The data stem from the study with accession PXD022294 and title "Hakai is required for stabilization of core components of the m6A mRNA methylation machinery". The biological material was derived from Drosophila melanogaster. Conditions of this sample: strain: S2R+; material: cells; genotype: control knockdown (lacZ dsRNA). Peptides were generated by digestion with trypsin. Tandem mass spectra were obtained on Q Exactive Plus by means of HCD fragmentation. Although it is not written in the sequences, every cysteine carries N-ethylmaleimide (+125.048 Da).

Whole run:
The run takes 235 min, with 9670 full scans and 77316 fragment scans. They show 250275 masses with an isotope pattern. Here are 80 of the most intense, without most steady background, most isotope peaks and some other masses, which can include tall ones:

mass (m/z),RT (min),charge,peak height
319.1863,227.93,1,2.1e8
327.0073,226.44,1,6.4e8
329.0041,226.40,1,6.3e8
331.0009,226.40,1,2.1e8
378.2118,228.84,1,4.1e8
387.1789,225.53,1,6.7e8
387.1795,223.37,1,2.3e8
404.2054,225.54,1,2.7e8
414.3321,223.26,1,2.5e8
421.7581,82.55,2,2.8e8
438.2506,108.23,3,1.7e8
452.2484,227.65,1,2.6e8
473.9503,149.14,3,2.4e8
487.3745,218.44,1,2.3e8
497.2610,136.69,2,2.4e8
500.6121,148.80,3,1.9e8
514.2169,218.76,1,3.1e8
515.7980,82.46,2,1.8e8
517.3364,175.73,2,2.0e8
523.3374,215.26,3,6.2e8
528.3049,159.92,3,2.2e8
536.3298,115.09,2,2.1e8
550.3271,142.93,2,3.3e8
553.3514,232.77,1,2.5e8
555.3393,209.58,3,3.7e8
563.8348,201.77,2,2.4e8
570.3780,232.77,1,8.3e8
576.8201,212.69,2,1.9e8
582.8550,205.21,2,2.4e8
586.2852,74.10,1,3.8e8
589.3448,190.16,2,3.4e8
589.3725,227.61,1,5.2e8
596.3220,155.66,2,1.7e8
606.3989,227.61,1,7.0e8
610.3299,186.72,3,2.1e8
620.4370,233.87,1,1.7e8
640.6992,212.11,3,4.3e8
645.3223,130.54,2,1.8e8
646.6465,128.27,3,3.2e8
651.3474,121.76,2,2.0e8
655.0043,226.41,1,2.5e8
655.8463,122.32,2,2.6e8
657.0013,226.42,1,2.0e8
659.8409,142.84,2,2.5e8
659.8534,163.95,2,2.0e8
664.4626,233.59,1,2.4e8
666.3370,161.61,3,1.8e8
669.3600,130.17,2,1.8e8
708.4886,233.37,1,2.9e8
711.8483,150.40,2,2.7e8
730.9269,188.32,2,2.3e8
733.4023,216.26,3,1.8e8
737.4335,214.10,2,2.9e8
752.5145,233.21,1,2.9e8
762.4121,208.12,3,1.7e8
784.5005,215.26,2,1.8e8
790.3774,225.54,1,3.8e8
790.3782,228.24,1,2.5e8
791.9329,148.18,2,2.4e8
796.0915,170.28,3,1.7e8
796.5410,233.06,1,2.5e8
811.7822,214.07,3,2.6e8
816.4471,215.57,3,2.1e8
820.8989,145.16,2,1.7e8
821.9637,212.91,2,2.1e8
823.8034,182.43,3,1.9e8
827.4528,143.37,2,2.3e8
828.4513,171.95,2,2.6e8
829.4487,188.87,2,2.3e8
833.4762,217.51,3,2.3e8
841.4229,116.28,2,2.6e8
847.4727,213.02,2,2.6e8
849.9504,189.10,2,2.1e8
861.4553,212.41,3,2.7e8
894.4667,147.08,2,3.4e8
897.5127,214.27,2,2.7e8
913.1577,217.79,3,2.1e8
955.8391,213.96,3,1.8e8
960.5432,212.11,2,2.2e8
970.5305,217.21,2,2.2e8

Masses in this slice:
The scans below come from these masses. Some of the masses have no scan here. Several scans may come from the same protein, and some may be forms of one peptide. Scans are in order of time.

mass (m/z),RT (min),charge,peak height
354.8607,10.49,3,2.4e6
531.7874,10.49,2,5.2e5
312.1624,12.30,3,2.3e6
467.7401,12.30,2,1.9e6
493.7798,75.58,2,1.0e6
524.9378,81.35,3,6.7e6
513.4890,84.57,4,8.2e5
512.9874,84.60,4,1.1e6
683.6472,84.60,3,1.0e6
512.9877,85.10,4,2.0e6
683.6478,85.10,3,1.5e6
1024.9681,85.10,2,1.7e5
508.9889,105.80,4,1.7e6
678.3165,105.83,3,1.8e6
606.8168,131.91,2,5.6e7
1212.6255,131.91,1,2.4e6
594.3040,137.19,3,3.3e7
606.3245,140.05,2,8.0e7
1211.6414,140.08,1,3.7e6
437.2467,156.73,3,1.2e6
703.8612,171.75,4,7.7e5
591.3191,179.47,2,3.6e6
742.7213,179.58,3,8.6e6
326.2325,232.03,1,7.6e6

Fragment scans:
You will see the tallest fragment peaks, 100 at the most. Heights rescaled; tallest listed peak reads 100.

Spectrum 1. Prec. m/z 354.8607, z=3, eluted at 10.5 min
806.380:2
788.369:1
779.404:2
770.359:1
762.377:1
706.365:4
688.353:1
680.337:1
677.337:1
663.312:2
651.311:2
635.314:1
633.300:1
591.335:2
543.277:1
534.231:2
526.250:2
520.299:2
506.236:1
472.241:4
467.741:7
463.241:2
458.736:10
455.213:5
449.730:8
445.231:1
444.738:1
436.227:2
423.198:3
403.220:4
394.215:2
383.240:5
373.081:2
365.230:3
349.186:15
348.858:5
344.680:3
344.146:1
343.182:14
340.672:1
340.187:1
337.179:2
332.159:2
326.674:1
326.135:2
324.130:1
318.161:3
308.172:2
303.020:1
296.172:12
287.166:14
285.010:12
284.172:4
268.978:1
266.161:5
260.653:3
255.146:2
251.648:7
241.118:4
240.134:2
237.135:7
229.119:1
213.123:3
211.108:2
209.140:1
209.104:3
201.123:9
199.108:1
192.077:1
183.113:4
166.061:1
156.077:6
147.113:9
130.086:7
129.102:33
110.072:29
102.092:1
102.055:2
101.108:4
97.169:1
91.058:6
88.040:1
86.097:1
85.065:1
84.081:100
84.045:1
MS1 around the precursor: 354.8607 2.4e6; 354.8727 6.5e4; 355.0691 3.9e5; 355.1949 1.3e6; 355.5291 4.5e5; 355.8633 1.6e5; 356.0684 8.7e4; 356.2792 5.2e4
Sequence: KEVDAHVHK [0.99]
Source protein: E3 SUMO-protein ligase RanBP2 (Nup358, A0A0B4K7J2)
Peak labels: 147.113 is y1+ | 284.172 is y2+ | 383.240 is y3+ | 520.299 is y4+ | 260.653 is y4++ | 591.335 is y5+ | 296.172 is y5++ | 706.365 is y6+ | 403.220 is y7++ | 467.741 is y8++ | 472.241 is b4+ | 543.277 is b5+ | 680.337 is b6+ | 340.672 is b6++ | 779.404 is b7+ | 458.736 is b8++ | 129.102 is y1-H2O+ | 130.086 is y1-NH3+ | 266.161 is y2-H2O+ | 365.230 is y3-H2O+ | 688.353 is y6-H2O+ | 344.680 is y6-H2O++ | 394.215 is y7-H2O++ | 240.134 is b2-H2O+ | 241.118 is b2-NH3+ | 340.187 is b3-NH3+ | 455.213 is b4-NH3+ | 526.250 is b5-NH3+ | 663.312 is b6-NH3+ | 332.159 is b6-NH3++ | 762.377 is b7-NH3+ | 449.730 is b8-H2O++ | 101.108 is a1+ | 348.858 is p-H2O+++ | 349.186 is p-NH3+++ | 308.172 is int AHV | 324.130 is int DAH | 326.135 is int EVD-H2O | 344.146 is int EVD | 423.198 is int VDAH | 445.231 is int AHVH | 84.045 is immonium E-H2O | 84.081 is immonium K-NH3 | 88.040 is immonium D | 102.055 is immonium E | 110.072 is immonium H

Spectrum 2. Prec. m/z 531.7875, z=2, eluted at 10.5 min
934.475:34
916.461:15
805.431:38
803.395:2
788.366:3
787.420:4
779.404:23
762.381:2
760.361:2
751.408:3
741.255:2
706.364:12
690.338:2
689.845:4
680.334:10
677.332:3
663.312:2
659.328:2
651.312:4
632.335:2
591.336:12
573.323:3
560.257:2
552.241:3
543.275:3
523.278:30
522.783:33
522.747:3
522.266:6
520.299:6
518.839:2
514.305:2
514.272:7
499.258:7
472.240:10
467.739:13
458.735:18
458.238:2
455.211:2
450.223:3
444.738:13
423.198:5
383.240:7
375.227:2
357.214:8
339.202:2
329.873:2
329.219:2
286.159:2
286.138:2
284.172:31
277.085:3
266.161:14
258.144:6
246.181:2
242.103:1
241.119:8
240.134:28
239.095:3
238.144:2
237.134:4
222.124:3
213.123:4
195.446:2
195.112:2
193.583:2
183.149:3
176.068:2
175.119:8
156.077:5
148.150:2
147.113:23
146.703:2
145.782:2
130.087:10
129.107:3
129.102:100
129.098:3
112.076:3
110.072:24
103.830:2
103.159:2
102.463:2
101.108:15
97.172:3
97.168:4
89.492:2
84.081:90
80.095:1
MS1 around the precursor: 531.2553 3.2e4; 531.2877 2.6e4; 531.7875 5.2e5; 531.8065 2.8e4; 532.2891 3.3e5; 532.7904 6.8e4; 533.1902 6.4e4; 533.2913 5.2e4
The same neutral mass as scan 1, in a different charge state and at about the same time. Recurring here: that scan's b8++, y1+, y2+, y3+, y4+, y5+, y6+ and y8++.
Sequence: KEVDAHVHK [0.99]
Source protein: E3 SUMO-protein ligase RanBP2 (Nup358, A0A0B4K7J2)
Peak labels: 147.113 is y1+ | 284.172 is y2+ | 383.240 is y3+ | 520.299 is y4+ | 591.336 is y5+ | 706.364 is y6+ | 805.431 is y7+ | 934.475 is y8+ | 467.739 is y8++ | 258.144 is b2+ | 357.214 is b3+ | 472.240 is b4+ | 543.275 is b5+ | 680.334 is b6+ | 779.404 is b7+ | 916.461 is b8+ | 458.735 is b8++ | 129.102 is y1-H2O+ | 130.087 is y1-NH3+ | 266.161 is y2-H2O+ | 787.420 is y7-H2O+ | 240.134 is b2-H2O+ | 241.119 is b2-NH3+ | 339.202 is b3-H2O+ | 455.211 is b4-NH3+ | 663.312 is b6-NH3+ | 762.381 is b7-NH3+ | 450.223 is b8-NH3++ | 101.108 is a1+ | 329.219 is a3+ | 751.408 is a7+ | 522.783 is p-H2O++ | 523.278 is p-NH3++ | 237.134 is int HV | 286.138 is int VDA | 423.198 is int VDAH | 84.081 is immonium K-NH3 | 110.072 is immonium H

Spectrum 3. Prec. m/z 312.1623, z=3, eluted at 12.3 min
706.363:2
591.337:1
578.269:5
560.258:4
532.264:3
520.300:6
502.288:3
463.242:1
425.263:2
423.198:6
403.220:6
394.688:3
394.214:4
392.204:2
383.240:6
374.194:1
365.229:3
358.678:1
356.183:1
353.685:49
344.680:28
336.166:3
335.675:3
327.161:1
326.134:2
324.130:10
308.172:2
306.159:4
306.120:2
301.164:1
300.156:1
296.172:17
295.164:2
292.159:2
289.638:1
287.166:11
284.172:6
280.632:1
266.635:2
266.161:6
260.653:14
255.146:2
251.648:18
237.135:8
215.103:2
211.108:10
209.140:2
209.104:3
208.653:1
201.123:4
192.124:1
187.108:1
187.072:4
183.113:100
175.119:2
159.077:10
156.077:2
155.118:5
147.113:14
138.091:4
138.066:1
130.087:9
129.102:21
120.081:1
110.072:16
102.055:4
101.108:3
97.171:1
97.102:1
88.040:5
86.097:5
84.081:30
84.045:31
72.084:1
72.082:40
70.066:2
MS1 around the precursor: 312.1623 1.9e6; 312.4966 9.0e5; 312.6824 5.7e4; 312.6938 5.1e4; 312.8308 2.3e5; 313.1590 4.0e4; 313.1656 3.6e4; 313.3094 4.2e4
Compared with scan 1, the neutral mass is about 128.10 Da lighter. Shared peaks include scan 1's y2+, y3+, y4+, y4++, y5+, y5++, y6+ and y7++. Shifted by that mass, divided by the ion's charge: scan 1's b8++ to 394.688 (b7++ here).
Sequence: EVDAHVHK [0.99]
Source protein: E3 SUMO-protein ligase RanBP2 (Nup358, A0A0B4K7J2)
Peak labels: 147.113 is y1+ | 284.172 is y2+ | 383.240 is y3+ | 192.124 is y3++ | 520.300 is y4+ | 260.653 is y4++ | 591.337 is y5+ | 296.172 is y5++ | 706.363 is y6+ | 353.685 is y6++ | 403.220 is y7++ | 394.688 is b7++ | 129.102 is y1-H2O+ | 130.087 is y1-NH3+ | 266.161 is y2-H2O+ | 365.229 is y3-H2O+ | 502.288 is y4-H2O+ | 344.680 is y6-H2O++ | 394.214 is y7-H2O++ | 211.108 is b2-H2O+ | 326.134 is b3-H2O+ | 102.055 is a1+ | 201.123 is a2+ | 306.159 is p-H2O+++ | 159.077 is int DA-CO | 187.072 is int DA | 187.108 is int VD-CO | 209.104 is int AH | 209.140 is int HV-CO | 215.103 is int VD | 237.135 is int HV | 308.172 is int AHV | 324.130 is int DAH | 374.194 is int HVH | 423.198 is int VDAH | 72.082 is immonium V | 84.045 is immonium E-H2O | 84.081 is immonium K-NH3 | 88.040 is immonium D | 101.108 is immonium K | 110.072 is immonium H

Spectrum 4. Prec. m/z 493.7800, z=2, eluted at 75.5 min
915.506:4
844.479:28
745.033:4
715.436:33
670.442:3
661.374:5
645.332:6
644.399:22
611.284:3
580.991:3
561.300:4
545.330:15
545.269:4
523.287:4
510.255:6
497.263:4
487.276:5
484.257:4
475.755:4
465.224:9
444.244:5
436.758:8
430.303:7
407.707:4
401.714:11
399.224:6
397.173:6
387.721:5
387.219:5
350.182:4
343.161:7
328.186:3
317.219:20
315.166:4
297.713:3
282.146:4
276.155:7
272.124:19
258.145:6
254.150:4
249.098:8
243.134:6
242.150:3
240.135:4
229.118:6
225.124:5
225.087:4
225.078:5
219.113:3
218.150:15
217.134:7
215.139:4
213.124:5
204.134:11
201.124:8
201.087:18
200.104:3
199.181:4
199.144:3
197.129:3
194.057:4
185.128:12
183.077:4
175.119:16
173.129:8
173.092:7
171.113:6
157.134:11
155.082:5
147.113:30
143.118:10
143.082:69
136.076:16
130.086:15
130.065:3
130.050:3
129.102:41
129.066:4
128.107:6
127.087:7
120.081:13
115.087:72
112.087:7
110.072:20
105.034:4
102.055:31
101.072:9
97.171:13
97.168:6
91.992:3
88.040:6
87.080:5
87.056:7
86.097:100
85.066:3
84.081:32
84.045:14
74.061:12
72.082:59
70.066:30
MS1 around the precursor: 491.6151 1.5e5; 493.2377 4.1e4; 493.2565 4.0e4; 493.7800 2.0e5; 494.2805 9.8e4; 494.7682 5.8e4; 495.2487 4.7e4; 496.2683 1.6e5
Sequence: AAEAVDIVAK [0.99]
Source protein: GH09241p (CT19169, Q961R9)
Peak labels: 147.113 is y1+ | 218.150 is y2+ | 317.219 is y3+ | 430.303 is y4+ | 545.330 is y5+ | 644.399 is y6+ | 715.436 is y7+ | 844.479 is y8+ | 143.082 is b2+ | 272.124 is b3+ | 343.161 is b4+ | 129.102 is y1-H2O+ | 130.086 is y1-NH3+ | 201.124 is y2-NH3+ | 115.087 is a2+ | 315.166 is a4+ | 143.118 is int AV-CO | 171.113 is int AV | 173.092 is int AE-CO | 183.077 is int AE-H2O | 201.087 is int AE | 229.118 is int DI | 328.186 is int VDI | 399.224 is int AVDI | 72.082 is immonium V | 84.045 is immonium E-H2O | 84.081 is immonium K-NH3 | 86.097 is immonium L/I | 88.040 is immonium D | 102.055 is immonium E

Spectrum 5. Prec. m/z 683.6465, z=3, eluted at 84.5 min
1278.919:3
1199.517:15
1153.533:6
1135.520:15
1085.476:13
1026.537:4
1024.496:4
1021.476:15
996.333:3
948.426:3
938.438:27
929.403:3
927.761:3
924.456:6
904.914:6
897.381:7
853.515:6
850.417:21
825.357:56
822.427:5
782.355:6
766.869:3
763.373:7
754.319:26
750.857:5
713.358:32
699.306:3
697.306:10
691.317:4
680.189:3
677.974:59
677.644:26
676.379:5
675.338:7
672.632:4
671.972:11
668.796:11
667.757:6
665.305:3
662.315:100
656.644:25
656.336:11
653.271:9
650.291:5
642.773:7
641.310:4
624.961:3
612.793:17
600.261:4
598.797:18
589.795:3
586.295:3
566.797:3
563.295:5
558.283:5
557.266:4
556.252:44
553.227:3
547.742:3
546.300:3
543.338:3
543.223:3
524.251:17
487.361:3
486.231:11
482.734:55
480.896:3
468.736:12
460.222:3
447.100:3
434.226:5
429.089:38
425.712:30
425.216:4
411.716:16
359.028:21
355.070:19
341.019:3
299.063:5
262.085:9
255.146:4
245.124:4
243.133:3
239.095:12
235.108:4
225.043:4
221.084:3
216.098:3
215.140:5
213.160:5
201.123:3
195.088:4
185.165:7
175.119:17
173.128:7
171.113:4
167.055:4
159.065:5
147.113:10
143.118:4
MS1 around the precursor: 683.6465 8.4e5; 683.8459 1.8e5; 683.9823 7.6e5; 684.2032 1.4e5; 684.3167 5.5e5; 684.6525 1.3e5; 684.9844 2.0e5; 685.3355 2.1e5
Sequence: VRDDAVGHNM[Oxidation]IATCYSR [0.99]
Source protein: E3 SUMO-protein ligase RanBP2 (Nup358, A0A0B4K7J2)
Peak labels: 175.119 is y1+ | 425.216 is y3+ | 653.271 is y4+ | 754.319 is y5+ | 825.357 is y6+ | 938.438 is y7+ | 1085.476 is y8+ | 1199.517 is y9+ | 600.261 is y9++ | 668.796 is y10++ | 697.306 is y11++ | 782.355 is y13++ | 897.381 is y15++ | 486.231 is b4+ | 557.266 is b5+ | 656.336 is b6+ | 713.358 is b7+ | 850.417 is b8+ | 425.712 is b8++ | 482.734 is b9++ | 556.252 is b10++ | 612.793 is b11++ | 245.124 is y2-NH3+ | 1021.476 is y8-CH4SO+ | 1135.520 is y9-CH4SO+ | 665.305 is y11-CH4SO++ | 235.108 is b4-NH3++ | 547.742 is b10-NH3++ | 929.403 is b16-NH3++ | 822.427 is a8+ | 662.315 is p-CH4SO+++ | 677.644 is p-H2O+++ | 677.974 is p-NH3+++ | 143.118 is int AV-CO | 171.113 is int AV | 195.088 is int GH | 262.085 is int NM[Oxidation]

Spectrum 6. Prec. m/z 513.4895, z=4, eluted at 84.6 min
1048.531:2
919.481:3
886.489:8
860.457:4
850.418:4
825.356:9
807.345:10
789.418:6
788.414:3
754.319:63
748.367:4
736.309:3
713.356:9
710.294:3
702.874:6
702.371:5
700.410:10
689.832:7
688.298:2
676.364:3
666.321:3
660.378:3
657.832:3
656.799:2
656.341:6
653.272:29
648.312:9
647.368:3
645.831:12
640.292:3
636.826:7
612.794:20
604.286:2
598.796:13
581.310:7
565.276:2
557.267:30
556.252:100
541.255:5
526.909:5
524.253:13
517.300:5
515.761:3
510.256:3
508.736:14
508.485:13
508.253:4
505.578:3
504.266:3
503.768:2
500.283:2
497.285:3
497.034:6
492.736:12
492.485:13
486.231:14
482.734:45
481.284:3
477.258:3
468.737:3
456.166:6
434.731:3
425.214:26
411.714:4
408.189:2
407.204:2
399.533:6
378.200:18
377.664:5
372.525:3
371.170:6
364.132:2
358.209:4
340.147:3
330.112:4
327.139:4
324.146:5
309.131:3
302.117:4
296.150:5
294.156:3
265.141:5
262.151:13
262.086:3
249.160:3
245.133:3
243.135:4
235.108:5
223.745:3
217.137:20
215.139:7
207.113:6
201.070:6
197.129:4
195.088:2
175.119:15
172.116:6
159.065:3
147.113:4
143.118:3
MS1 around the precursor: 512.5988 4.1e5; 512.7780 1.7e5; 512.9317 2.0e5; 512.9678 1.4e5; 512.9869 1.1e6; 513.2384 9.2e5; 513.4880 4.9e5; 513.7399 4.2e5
Sequence: VRDDAVGHNM[Oxidation]IATCYSR at M+2 [0.99]
Source protein: E3 SUMO-protein ligase RanBP2 (Nup358, A0A0B4K7J2)
Peak labels: 175.119 is y1+ | 262.151 is y2+ | 425.214 is y3+ | 653.272 is y4+ | 327.139 is y4++ | 754.319 is y5+ | 377.664 is y5++ | 825.356 is y6+ | 486.231 is b4+ | 557.267 is b5+ | 656.341 is b6+ | 713.356 is b7+ | 850.418 is b8+ | 482.734 is b9++ | 556.252 is b10++ | 371.170 is b10+++ | 612.794 is b11++ | 648.312 is b12++ | 407.204 is y3-H2O+ | 408.189 is y3-NH3+ | 736.309 is y5-H2O+ | 807.345 is y6-H2O+ | 688.298 is y11-H2O++ | 235.108 is b4-NH3++ | 604.286 is b11-NH3++ | 689.832 is b13-H2O++ | 508.485 is p-H2O++++ | 508.736 is p-NH3++++ | 195.088 is int GH | 262.086 is int NM[Oxidation] | 294.156 is int VGH | 302.117 is int TC-CO | 309.131 is int GHN | 330.112 is int TC | 456.166 is int GHNM[Oxidation]

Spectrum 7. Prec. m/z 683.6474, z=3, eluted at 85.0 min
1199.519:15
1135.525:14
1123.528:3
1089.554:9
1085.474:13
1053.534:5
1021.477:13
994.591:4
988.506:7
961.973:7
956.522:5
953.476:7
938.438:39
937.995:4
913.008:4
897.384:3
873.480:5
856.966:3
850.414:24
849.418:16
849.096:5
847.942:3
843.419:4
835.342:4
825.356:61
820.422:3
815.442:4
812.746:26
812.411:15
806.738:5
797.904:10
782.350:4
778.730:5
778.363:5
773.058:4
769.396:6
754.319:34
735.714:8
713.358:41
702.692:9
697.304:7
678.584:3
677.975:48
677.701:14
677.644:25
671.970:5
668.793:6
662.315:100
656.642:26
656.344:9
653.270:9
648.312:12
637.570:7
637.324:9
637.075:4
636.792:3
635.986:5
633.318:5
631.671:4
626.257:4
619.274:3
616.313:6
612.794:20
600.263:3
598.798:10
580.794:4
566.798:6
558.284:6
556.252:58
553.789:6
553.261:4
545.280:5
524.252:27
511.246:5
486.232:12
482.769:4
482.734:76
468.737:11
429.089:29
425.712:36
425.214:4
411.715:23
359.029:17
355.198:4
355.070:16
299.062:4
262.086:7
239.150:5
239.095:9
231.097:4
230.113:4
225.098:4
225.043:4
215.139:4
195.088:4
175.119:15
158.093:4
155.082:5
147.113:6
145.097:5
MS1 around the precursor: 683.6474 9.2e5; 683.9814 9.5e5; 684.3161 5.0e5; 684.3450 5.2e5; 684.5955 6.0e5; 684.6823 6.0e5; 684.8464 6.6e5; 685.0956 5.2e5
Same precursor as scan 5. Shared peaks include that scan's y7+, y8+, y9+, y9++, y10++, y11++, y13++ and y15++.
Sequence: VRDDAVGHNM[Oxidation]IATCYSR [0.99]
Source protein: E3 SUMO-protein ligase RanBP2 (Nup358, A0A0B4K7J2)
Peak labels: 175.119 is y1+ | 425.214 is y3+ | 653.270 is y4+ | 754.319 is y5+ | 825.356 is y6+ | 938.438 is y7+ | 1085.474 is y8+ | 1199.519 is y9+ | 600.263 is y9++ | 668.793 is y10++ | 697.304 is y11++ | 782.350 is y13++ | 897.384 is y15++ | 486.232 is b4+ | 713.358 is b7+ | 850.414 is b8+ | 425.712 is b8++ | 482.734 is b9++ | 556.252 is b10++ | 612.794 is b11++ | 648.312 is b12++ | 158.093 is y1-NH3+ | 1021.477 is y8-CH4SO+ | 1135.525 is y9-CH4SO+ | 636.792 is y10-CH4SO++ | 239.150 is b2-NH3+ | 662.315 is p-CH4SO+++ | 677.644 is p-H2O+++ | 677.975 is p-NH3+++ | 195.088 is int GH | 262.086 is int NM[Oxidation]

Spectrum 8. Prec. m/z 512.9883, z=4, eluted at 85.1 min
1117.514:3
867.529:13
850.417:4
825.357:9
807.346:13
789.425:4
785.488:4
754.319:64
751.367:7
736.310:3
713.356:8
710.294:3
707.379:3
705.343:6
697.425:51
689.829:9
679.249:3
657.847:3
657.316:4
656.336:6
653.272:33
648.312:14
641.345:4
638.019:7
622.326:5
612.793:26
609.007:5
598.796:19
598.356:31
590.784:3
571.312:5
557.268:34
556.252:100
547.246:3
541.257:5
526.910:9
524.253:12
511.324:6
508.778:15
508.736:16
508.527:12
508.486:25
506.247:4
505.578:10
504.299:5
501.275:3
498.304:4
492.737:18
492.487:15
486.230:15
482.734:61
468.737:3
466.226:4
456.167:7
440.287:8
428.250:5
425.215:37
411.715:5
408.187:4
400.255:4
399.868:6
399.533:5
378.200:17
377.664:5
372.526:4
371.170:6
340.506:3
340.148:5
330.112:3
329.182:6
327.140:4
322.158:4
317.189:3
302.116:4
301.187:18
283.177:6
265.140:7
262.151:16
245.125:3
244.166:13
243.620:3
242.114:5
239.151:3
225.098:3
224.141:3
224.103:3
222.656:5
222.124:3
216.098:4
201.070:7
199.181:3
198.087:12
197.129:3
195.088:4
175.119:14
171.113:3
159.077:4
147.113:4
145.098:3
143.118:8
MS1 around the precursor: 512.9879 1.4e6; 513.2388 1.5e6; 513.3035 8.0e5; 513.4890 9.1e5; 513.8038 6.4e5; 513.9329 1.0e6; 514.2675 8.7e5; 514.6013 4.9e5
The same neutral mass as scan 7, at another charge and at about the same time. Recurring here: scan 7's b10++, b11++, b12++, y1+, y3+, y4+, y5+ and y6+.
Sequence: VRDDAVGHNM[Oxidation]IATCYSR [0.99]
Source protein: E3 SUMO-protein ligase RanBP2 (Nup358, A0A0B4K7J2)
Peak labels: 175.119 is y1+ | 262.151 is y2+ | 425.215 is y3+ | 653.272 is y4+ | 327.140 is y4++ | 754.319 is y5+ | 377.664 is y5++ | 825.357 is y6+ | 486.230 is b4+ | 243.620 is b4++ | 557.268 is b5+ | 656.336 is b6+ | 713.356 is b7+ | 850.417 is b8+ | 482.734 is b9++ | 322.158 is b9+++ | 556.252 is b10++ | 371.170 is b10+++ | 612.793 is b11++ | 648.312 is b12++ | 466.226 is b13+++ | 245.125 is y2-NH3+ | 408.187 is y3-NH3+ | 736.310 is y5-H2O+ | 807.346 is y6-H2O+ | 239.151 is b2-NH3+ | 547.246 is b10-H2O++ | 689.829 is b13-H2O++ | 508.486 is p-H2O++++ | 508.736 is p-NH3++++ | 143.118 is int AV-CO | 171.113 is int AV | 195.088 is int GH | 302.116 is int TC-CO | 330.112 is int TC | 456.167 is int GHNM[Oxidation]

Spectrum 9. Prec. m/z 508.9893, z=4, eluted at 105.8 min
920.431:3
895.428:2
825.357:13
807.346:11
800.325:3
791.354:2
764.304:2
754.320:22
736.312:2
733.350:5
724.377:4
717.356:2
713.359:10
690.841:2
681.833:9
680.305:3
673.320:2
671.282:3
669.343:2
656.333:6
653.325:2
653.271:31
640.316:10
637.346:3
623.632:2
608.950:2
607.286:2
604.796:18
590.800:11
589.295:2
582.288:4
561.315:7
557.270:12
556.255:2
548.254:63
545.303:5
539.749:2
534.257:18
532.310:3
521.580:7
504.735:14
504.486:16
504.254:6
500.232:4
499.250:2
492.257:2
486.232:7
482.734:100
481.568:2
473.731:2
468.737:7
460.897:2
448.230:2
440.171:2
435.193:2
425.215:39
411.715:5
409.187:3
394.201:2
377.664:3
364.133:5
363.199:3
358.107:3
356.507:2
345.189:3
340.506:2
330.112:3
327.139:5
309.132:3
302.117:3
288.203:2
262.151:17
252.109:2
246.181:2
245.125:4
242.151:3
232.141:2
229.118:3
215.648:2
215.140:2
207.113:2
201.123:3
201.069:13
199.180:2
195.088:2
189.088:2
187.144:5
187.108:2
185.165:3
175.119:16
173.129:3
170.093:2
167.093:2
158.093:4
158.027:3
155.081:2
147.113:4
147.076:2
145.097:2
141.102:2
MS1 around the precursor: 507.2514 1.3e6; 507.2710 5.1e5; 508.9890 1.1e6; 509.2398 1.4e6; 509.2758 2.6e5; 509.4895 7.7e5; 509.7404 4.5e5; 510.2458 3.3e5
Compared with scan 5, this peptide measures about 15.99 Da lighter. The peaks in common include scan 5's b6+, b7+, b9++, y1+, y3+, y4+, y5+ and y6+. Shifted by that mass, divided by the ion's charge: that scan's b10++ to 548.254, b11++ to 604.796.
Sequence: VRDDAVGHNMIATCYSR [0.99]
Source protein: E3 SUMO-protein ligase RanBP2 (Nup358, A0A0B4K7J2)
Peak labels: 175.119 is y1+ | 262.151 is y2+ | 425.215 is y3+ | 653.271 is y4+ | 327.139 is y4++ | 754.320 is y5+ | 377.664 is y5++ | 825.357 is y6+ | 486.232 is b4+ | 557.270 is b5+ | 656.333 is b6+ | 713.359 is b7+ | 482.734 is b9++ | 548.254 is b10++ | 604.796 is b11++ | 640.316 is b12++ | 690.841 is b13++ | 460.897 is b13+++ | 158.093 is y1-NH3+ | 245.125 is y2-NH3+ | 736.312 is y5-H2O+ | 807.346 is y6-H2O+ | 920.431 is y7-H2O+ | 680.305 is y11-H2O++ | 473.731 is b9-H2O++ | 681.833 is b13-H2O++ | 504.486 is p-H2O++++ | 504.735 is p-NH3++++ | 167.093 is int GH-CO | 195.088 is int GH | 252.109 is int HN | 302.117 is int TC-CO | 309.132 is int GHN | 330.112 is int TC | 440.171 is int GHNM

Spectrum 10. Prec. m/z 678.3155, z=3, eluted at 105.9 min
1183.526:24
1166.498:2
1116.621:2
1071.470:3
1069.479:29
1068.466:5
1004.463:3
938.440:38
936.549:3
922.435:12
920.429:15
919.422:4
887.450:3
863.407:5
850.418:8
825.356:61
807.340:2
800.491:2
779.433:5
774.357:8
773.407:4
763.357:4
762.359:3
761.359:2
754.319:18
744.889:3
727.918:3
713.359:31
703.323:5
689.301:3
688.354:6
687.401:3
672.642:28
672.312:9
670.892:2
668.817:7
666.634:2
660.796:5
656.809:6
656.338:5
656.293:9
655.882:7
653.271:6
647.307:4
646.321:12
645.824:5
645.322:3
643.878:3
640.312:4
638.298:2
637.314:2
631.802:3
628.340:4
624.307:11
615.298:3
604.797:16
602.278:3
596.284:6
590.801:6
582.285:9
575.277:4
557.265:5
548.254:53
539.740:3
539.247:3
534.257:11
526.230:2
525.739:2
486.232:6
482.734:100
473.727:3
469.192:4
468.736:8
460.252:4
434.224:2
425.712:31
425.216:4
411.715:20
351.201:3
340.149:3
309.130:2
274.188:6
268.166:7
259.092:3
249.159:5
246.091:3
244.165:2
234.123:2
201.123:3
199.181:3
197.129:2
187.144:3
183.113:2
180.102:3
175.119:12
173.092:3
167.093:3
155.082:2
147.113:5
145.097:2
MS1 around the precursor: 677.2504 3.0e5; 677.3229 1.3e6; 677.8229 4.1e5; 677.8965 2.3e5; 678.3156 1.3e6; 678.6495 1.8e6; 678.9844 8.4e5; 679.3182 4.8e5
Same neutral mass as scan 9, in a different charge state and at about the same time. Recurring here: that scan's b10++, b11++, b12++, y1+, y3+, y4+, y5+ and y6+.
Sequence: VRDDAVGHNMIATCYSR [0.99]
Source protein: E3 SUMO-protein ligase RanBP2 (Nup358, A0A0B4K7J2)
Peak labels: 175.119 is y1+ | 425.216 is y3+ | 653.271 is y4+ | 754.319 is y5+ | 825.356 is y6+ | 938.440 is y7+ | 1069.479 is y8+ | 1183.526 is y9+ | 660.796 is y10++ | 689.301 is y11++ | 774.357 is y13++ | 486.232 is b4+ | 557.265 is b5+ | 656.338 is b6+ | 713.359 is b7+ | 850.418 is b8+ | 425.712 is b8++ | 482.734 is b9++ | 548.254 is b10++ | 604.797 is b11++ | 640.312 is b12++ | 807.340 is y6-H2O+ | 920.429 is y7-H2O+ | 1166.498 is y9-NH3+ | 473.727 is b9-H2O++ | 539.740 is b10-NH3++ | 596.284 is b11-NH3++ | 631.802 is b12-NH3++ | 628.340 is a6+ | 672.312 is p-H2O+++ | 672.642 is p-NH3+++ | 145.097 is int AT-CO | 155.082 is int AT-H2O | 173.092 is int AT | 246.091 is int NM | 309.130 is int GHN

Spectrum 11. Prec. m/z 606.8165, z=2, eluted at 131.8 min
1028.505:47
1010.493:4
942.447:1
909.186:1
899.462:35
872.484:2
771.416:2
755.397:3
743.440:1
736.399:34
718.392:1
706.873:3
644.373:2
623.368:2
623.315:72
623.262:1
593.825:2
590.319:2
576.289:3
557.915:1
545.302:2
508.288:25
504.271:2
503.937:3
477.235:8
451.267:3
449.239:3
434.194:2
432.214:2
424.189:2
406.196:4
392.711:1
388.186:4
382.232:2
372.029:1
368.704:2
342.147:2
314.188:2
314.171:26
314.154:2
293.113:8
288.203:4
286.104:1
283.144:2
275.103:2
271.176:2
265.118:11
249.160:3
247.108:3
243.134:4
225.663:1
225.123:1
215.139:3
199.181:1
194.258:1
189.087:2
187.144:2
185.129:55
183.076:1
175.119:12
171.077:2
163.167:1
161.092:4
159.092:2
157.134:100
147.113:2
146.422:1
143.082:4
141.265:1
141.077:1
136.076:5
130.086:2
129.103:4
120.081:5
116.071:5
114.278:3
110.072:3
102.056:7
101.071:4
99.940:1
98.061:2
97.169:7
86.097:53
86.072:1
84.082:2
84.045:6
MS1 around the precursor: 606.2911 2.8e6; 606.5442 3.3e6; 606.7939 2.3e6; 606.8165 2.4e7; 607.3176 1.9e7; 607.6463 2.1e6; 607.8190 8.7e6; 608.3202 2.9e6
Sequence: AIEYLN[Deamidated]GYLR [0.99]
Source protein: E3 SUMO-protein ligase RanBP2 (Nup358, A0A0B4K7J2)
Peak labels: 175.119 is y1+ | 288.203 is y2+ | 451.267 is y3+ | 508.288 is y4+ | 623.315 is y5+ | 736.399 is y6+ | 368.704 is y6++ | 899.462 is y7+ | 1028.505 is y8+ | 185.129 is b2+ | 314.171 is b3+ | 477.235 is b4+ | 590.319 is b5+ | 271.176 is y2-NH3+ | 1010.493 is y8-H2O+ | 157.134 is a2+ | 449.239 is a4+ | 215.139 is int IE-CO | 225.123 is int IE-H2O | 243.134 is int IE | 265.118 is int EY-CO | 275.103 is int EY-H2O | 293.113 is int EY | 388.186 is int IEY-H2O | 406.196 is int IEY | 84.045 is immonium E-H2O | 86.097 is immonium L/I | 102.056 is immonium E | 136.076 is immonium Y

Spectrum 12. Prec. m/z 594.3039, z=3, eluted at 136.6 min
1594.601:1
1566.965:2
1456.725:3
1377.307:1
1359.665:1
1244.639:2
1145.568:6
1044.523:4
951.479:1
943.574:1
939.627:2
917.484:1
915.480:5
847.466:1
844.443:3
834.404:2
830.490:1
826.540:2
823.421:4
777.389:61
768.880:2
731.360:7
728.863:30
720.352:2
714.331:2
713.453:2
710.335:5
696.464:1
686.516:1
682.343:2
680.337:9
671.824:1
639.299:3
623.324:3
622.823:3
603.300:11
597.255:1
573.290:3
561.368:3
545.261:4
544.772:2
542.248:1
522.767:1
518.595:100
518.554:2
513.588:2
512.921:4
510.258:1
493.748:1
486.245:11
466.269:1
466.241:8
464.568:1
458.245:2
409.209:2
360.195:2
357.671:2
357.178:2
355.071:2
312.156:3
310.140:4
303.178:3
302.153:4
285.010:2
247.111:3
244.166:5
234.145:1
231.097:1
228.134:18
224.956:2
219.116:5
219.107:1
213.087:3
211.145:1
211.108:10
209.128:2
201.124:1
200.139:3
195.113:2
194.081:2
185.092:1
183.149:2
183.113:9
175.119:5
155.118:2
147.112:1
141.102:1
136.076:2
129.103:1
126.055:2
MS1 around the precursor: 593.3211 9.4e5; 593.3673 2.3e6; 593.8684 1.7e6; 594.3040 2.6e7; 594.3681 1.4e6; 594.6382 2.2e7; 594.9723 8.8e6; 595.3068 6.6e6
Sequence: LNPPDVTEALQHYQR [0.99]
Source protein: E3 SUMO-protein ligase RanBP2 (Nup358, A0A0B4K7J2)
Peak labels: 175.119 is y1+ | 303.178 is y2+ | 466.241 is y3+ | 603.300 is y4+ | 302.153 is y4++ | 731.360 is y5+ | 844.443 is y6+ | 915.480 is y7+ | 458.245 is y7++ | 1044.523 is y8+ | 522.767 is y8++ | 1145.568 is y9+ | 573.290 is y9++ | 1244.639 is y10+ | 622.823 is y10++ | 1359.665 is y11+ | 680.337 is y11++ | 1456.725 is y12+ | 728.863 is y12++ | 486.245 is y12+++ | 777.389 is y13++ | 518.595 is y13+++ | 834.404 is y14++ | 228.134 is b2+ | 714.331 is y5-NH3+ | 357.671 is y5-NH3++ | 671.824 is y11-NH3++ | 768.880 is y13-NH3++ | 211.108 is b2-NH3+ | 720.352 is b7-NH3+ | 200.139 is a2+ | 183.113 is int VT-H2O | 185.092 is int PD-CO | 195.113 is int PP | 201.124 is int VT | 213.087 is int PD | 231.097 is int TE | 310.140 is int PPD | 312.156 is int PDV | 409.209 is int PPDV | 510.258 is int PPDVT | 542.248 is int PDVTE | 639.299 is int PPDVTE | 136.076 is immonium Y | 623.324 is y10++ M+1

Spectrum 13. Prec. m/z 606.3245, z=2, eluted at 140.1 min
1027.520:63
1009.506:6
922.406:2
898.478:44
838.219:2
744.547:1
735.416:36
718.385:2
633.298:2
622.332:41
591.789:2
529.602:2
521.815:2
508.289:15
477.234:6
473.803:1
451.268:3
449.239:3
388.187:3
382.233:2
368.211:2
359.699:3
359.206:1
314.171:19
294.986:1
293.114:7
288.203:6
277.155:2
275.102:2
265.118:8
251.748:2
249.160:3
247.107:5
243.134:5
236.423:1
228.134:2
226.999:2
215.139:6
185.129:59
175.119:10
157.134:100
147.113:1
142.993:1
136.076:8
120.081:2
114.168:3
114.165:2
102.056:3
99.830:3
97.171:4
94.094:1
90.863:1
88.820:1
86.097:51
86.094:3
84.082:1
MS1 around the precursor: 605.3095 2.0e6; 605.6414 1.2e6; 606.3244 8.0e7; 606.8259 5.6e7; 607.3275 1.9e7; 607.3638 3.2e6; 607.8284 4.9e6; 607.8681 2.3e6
Against scan 11, this peptide measures about 0.98 Da lighter. Shared peaks include that scan's b2+, b3+, b4+, y1+, y2+, y3+ and y4+. Moved by the same mass, divided by the ion's charge: that scan's y5+ to 622.332, y6+ to 735.416, y6++ to 368.211, y7+ to 898.478, y8+ to 1027.520.
Sequence: AIEYLNGYLR [0.99]
Source protein: E3 SUMO-protein ligase RanBP2 (Nup358, A0A0B4K7J2)
Peak labels: 175.119 is y1+ | 288.203 is y2+ | 451.268 is y3+ | 508.289 is y4+ | 622.332 is y5+ | 735.416 is y6+ | 368.211 is y6++ | 898.478 is y7+ | 1027.520 is y8+ | 185.129 is b2+ | 314.171 is b3+ | 477.234 is b4+ | 718.385 is y6-NH3+ | 359.699 is y6-NH3++ | 1009.506 is y8-H2O+ | 157.134 is a2+ | 449.239 is a4+ | 215.139 is int IE-CO | 228.134 is int LN | 243.134 is int IE | 249.160 is int YL-CO | 265.118 is int EY-CO | 275.102 is int EY-H2O | 277.155 is int YL | 293.114 is int EY | 86.097 is immonium L/I | 102.056 is immonium E | 136.076 is immonium Y

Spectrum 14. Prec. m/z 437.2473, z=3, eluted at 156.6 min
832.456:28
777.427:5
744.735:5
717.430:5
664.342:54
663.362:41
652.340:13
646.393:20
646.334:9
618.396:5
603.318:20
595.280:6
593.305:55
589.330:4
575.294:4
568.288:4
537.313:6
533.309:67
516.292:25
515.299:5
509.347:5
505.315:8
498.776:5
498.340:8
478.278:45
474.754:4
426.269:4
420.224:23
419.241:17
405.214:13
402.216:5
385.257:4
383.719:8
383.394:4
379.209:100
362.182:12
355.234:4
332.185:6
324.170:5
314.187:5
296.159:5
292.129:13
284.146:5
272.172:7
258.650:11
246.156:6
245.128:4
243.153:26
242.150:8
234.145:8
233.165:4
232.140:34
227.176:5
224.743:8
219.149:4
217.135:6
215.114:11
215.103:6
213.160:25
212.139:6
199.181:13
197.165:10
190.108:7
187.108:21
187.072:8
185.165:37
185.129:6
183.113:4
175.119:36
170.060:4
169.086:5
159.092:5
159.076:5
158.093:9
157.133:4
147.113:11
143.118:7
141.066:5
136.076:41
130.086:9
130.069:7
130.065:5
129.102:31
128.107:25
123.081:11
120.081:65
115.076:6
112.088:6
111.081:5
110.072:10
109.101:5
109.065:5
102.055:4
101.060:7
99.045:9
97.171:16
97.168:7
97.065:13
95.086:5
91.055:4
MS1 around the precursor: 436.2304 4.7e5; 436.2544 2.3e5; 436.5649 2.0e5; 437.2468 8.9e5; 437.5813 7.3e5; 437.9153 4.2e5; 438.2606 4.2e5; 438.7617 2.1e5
Sequence: KYQLLADVFGR [0.99]
Source protein: Palmitoyltransferase (Dnz1, Q9VKN8)
Peak labels: 175.119 is y1+ | 232.140 is y2+ | 379.209 is y3+ | 190.108 is y3++ | 478.278 is y4+ | 593.305 is y5+ | 664.342 is y6+ | 777.427 is y7+ | 420.224 is b3+ | 533.309 is b4+ | 646.393 is b5+ | 717.430 is b6+ | 832.456 is b7+ | 158.093 is y1-NH3+ | 215.114 is y2-NH3+ | 362.182 is y3-NH3+ | 575.294 is y5-H2O+ | 646.334 is y6-H2O+ | 402.216 is b3-H2O+ | 515.299 is b4-H2O+ | 505.315 is a4+ | 618.396 is a5+ | 157.133 is int LA-CO | 159.076 is int AD-CO | 185.129 is int LA | 187.072 is int AD | 187.108 is int DV-CO | 199.181 is int LL-CO | 215.103 is int DV | 227.176 is int LL | 242.150 is int QL | 292.129 is int YQ | 355.234 is int QLL | 405.214 is int YQL | 426.269 is int QLLA | 112.088 is immonium R-NH3 | 120.081 is immonium F | 136.076 is immonium Y

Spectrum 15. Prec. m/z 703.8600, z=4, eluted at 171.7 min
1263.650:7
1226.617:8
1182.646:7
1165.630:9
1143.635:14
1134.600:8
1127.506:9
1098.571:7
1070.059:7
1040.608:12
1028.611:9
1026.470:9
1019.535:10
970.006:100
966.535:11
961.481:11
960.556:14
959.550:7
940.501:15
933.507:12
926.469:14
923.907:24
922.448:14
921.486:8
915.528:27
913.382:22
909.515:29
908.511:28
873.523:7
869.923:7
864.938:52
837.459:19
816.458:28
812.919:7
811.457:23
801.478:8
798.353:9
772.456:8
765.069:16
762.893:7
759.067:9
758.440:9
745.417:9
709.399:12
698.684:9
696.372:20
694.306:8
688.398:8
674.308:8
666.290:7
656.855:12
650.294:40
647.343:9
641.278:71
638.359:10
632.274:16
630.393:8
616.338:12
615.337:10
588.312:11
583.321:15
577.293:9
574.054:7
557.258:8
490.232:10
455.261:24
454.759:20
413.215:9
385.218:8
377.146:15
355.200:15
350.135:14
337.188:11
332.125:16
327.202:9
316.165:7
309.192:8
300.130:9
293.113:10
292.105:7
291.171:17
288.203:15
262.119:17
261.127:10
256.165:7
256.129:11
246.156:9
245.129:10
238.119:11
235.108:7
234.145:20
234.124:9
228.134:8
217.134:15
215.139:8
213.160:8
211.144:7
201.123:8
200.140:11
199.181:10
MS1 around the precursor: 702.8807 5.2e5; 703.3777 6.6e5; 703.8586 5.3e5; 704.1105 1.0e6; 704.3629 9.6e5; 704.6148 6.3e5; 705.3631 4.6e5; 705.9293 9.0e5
Sequence: AVFSDPGTVPLPANRLDFSDLHTTNK [0.90]
Source protein: Palmitoyltransferase (Dnz1, Q9VKN8)
Peak labels: 864.938 is y15++ | 921.486 is y16++ | 970.006 is y17++ | 1019.535 is y18++ | 1070.059 is y19++ | 1098.571 is y20++ | 765.069 is y21+++ | 674.308 is b7+ | 696.372 is y6-NH3+ | 961.481 is y17-NH3++

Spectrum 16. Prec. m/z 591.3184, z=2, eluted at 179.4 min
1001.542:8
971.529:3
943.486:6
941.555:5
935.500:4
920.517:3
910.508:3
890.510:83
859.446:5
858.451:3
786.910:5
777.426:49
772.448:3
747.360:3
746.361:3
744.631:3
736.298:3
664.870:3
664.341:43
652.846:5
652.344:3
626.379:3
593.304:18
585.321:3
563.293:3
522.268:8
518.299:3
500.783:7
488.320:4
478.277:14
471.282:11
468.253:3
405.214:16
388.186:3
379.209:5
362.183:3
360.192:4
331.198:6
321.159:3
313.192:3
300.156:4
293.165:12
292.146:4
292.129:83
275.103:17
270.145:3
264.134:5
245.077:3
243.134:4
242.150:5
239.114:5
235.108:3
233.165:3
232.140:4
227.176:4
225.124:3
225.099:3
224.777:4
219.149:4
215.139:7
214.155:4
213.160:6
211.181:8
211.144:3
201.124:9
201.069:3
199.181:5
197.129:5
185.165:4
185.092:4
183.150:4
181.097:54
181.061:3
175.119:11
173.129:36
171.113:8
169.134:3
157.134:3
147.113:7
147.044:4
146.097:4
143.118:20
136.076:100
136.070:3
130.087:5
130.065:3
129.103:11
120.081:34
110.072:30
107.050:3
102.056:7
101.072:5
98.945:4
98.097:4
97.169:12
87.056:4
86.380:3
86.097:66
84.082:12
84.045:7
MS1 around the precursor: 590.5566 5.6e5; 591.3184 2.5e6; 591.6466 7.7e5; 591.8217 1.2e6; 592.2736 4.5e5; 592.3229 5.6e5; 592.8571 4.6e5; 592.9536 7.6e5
Against scan 14, the neutral mass is about 128.10 Da lighter. The peaks in common include that scan's y1+, y2+, y3+, y4+, y5+, y6+ and y7+. Moved by the same mass: scan 14's b3+ to 292.129 (b2+ here), b4+ to 405.214 (b3+ here), b5+ to 518.299 (b4+ here).
Sequence: YQLLADVFGR [0.99]
Source protein: Palmitoyltransferase (Dnz1, Q9VKN8)
Peak labels: 175.119 is y1+ | 232.140 is y2+ | 379.209 is y3+ | 478.277 is y4+ | 593.304 is y5+ | 664.341 is y6+ | 777.426 is y7+ | 890.510 is y8+ | 292.129 is b2+ | 405.214 is b3+ | 518.299 is b4+ | 362.183 is y3-NH3+ | 1001.542 is y9-NH3+ | 500.783 is y9-H2O++ | 275.103 is b2-NH3+ | 388.186 is b3-NH3+ | 264.134 is a2+ | 199.181 is int LL-CO | 214.155 is int QL-CO | 227.176 is int LL | 242.150 is int QL | 300.156 is int LAD | 84.045 is immonium Q-NH3 | 86.097 is immonium L/I | 101.072 is immonium Q | 120.081 is immonium F | 136.076 is immonium Y

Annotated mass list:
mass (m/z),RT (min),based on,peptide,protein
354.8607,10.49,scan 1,KEVDAHVHK,Nup358
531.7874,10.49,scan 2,KEVDAHVHK,Nup358
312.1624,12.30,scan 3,EVDAHVHK,Nup358
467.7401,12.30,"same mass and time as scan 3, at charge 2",EVDAHVHK,Nup358
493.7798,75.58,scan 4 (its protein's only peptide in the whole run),AAEAVDIVAK,GH09241p (Q961R9) (rests on one peptide)
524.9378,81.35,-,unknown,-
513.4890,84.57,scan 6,VRDDAVGHNM[Oxidation]IATCYSR at M+2,Nup358
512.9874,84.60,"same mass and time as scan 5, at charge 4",VRDDAVGHNM[Oxidation]IATCYSR,Nup358
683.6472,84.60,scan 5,VRDDAVGHNM[Oxidation]IATCYSR,Nup358
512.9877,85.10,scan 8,VRDDAVGHNM[Oxidation]IATCYSR,Nup358
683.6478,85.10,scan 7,VRDDAVGHNM[Oxidation]IATCYSR,Nup358
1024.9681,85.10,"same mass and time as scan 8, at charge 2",VRDDAVGHNM[Oxidation]IATCYSR,Nup358
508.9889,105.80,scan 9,VRDDAVGHNMIATCYSR,Nup358
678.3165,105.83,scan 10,VRDDAVGHNMIATCYSR,Nup358
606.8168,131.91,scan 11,AIEYLN[Deamidated]GYLR,Nup358
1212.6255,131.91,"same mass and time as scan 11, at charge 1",AIEYLN[Deamidated]GYLR,Nup358
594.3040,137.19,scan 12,LNPPDVTEALQHYQR,Nup358
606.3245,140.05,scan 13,AIEYLNGYLR,Nup358
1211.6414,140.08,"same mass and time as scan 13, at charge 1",AIEYLNGYLR,Nup358
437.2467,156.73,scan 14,KYQLLADVFGR,Dnz1
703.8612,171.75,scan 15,AVFSDPGTVPLPANRLDFSDLHTTNK,Dnz1
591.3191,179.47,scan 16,YQLLADVFGR,Dnz1
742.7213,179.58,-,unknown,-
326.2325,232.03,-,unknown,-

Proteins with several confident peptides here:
- Scans 1, 2, 3, 5, 6, 7, 8, 9, 10, 11, 12 and 13: 5 peptides of E3 SUMO-protein ligase RanBP2 (Nup358, A0A0B4K7J2). These scans cover residues 6-14 and 45-86 of its 2718 residues.
- Scans 14, 15 and 16: 3 peptides of Palmitoyltransferase (Dnz1, Q9VKN8). These scans cover residues 63-88 and 237-247 of its 276 residues.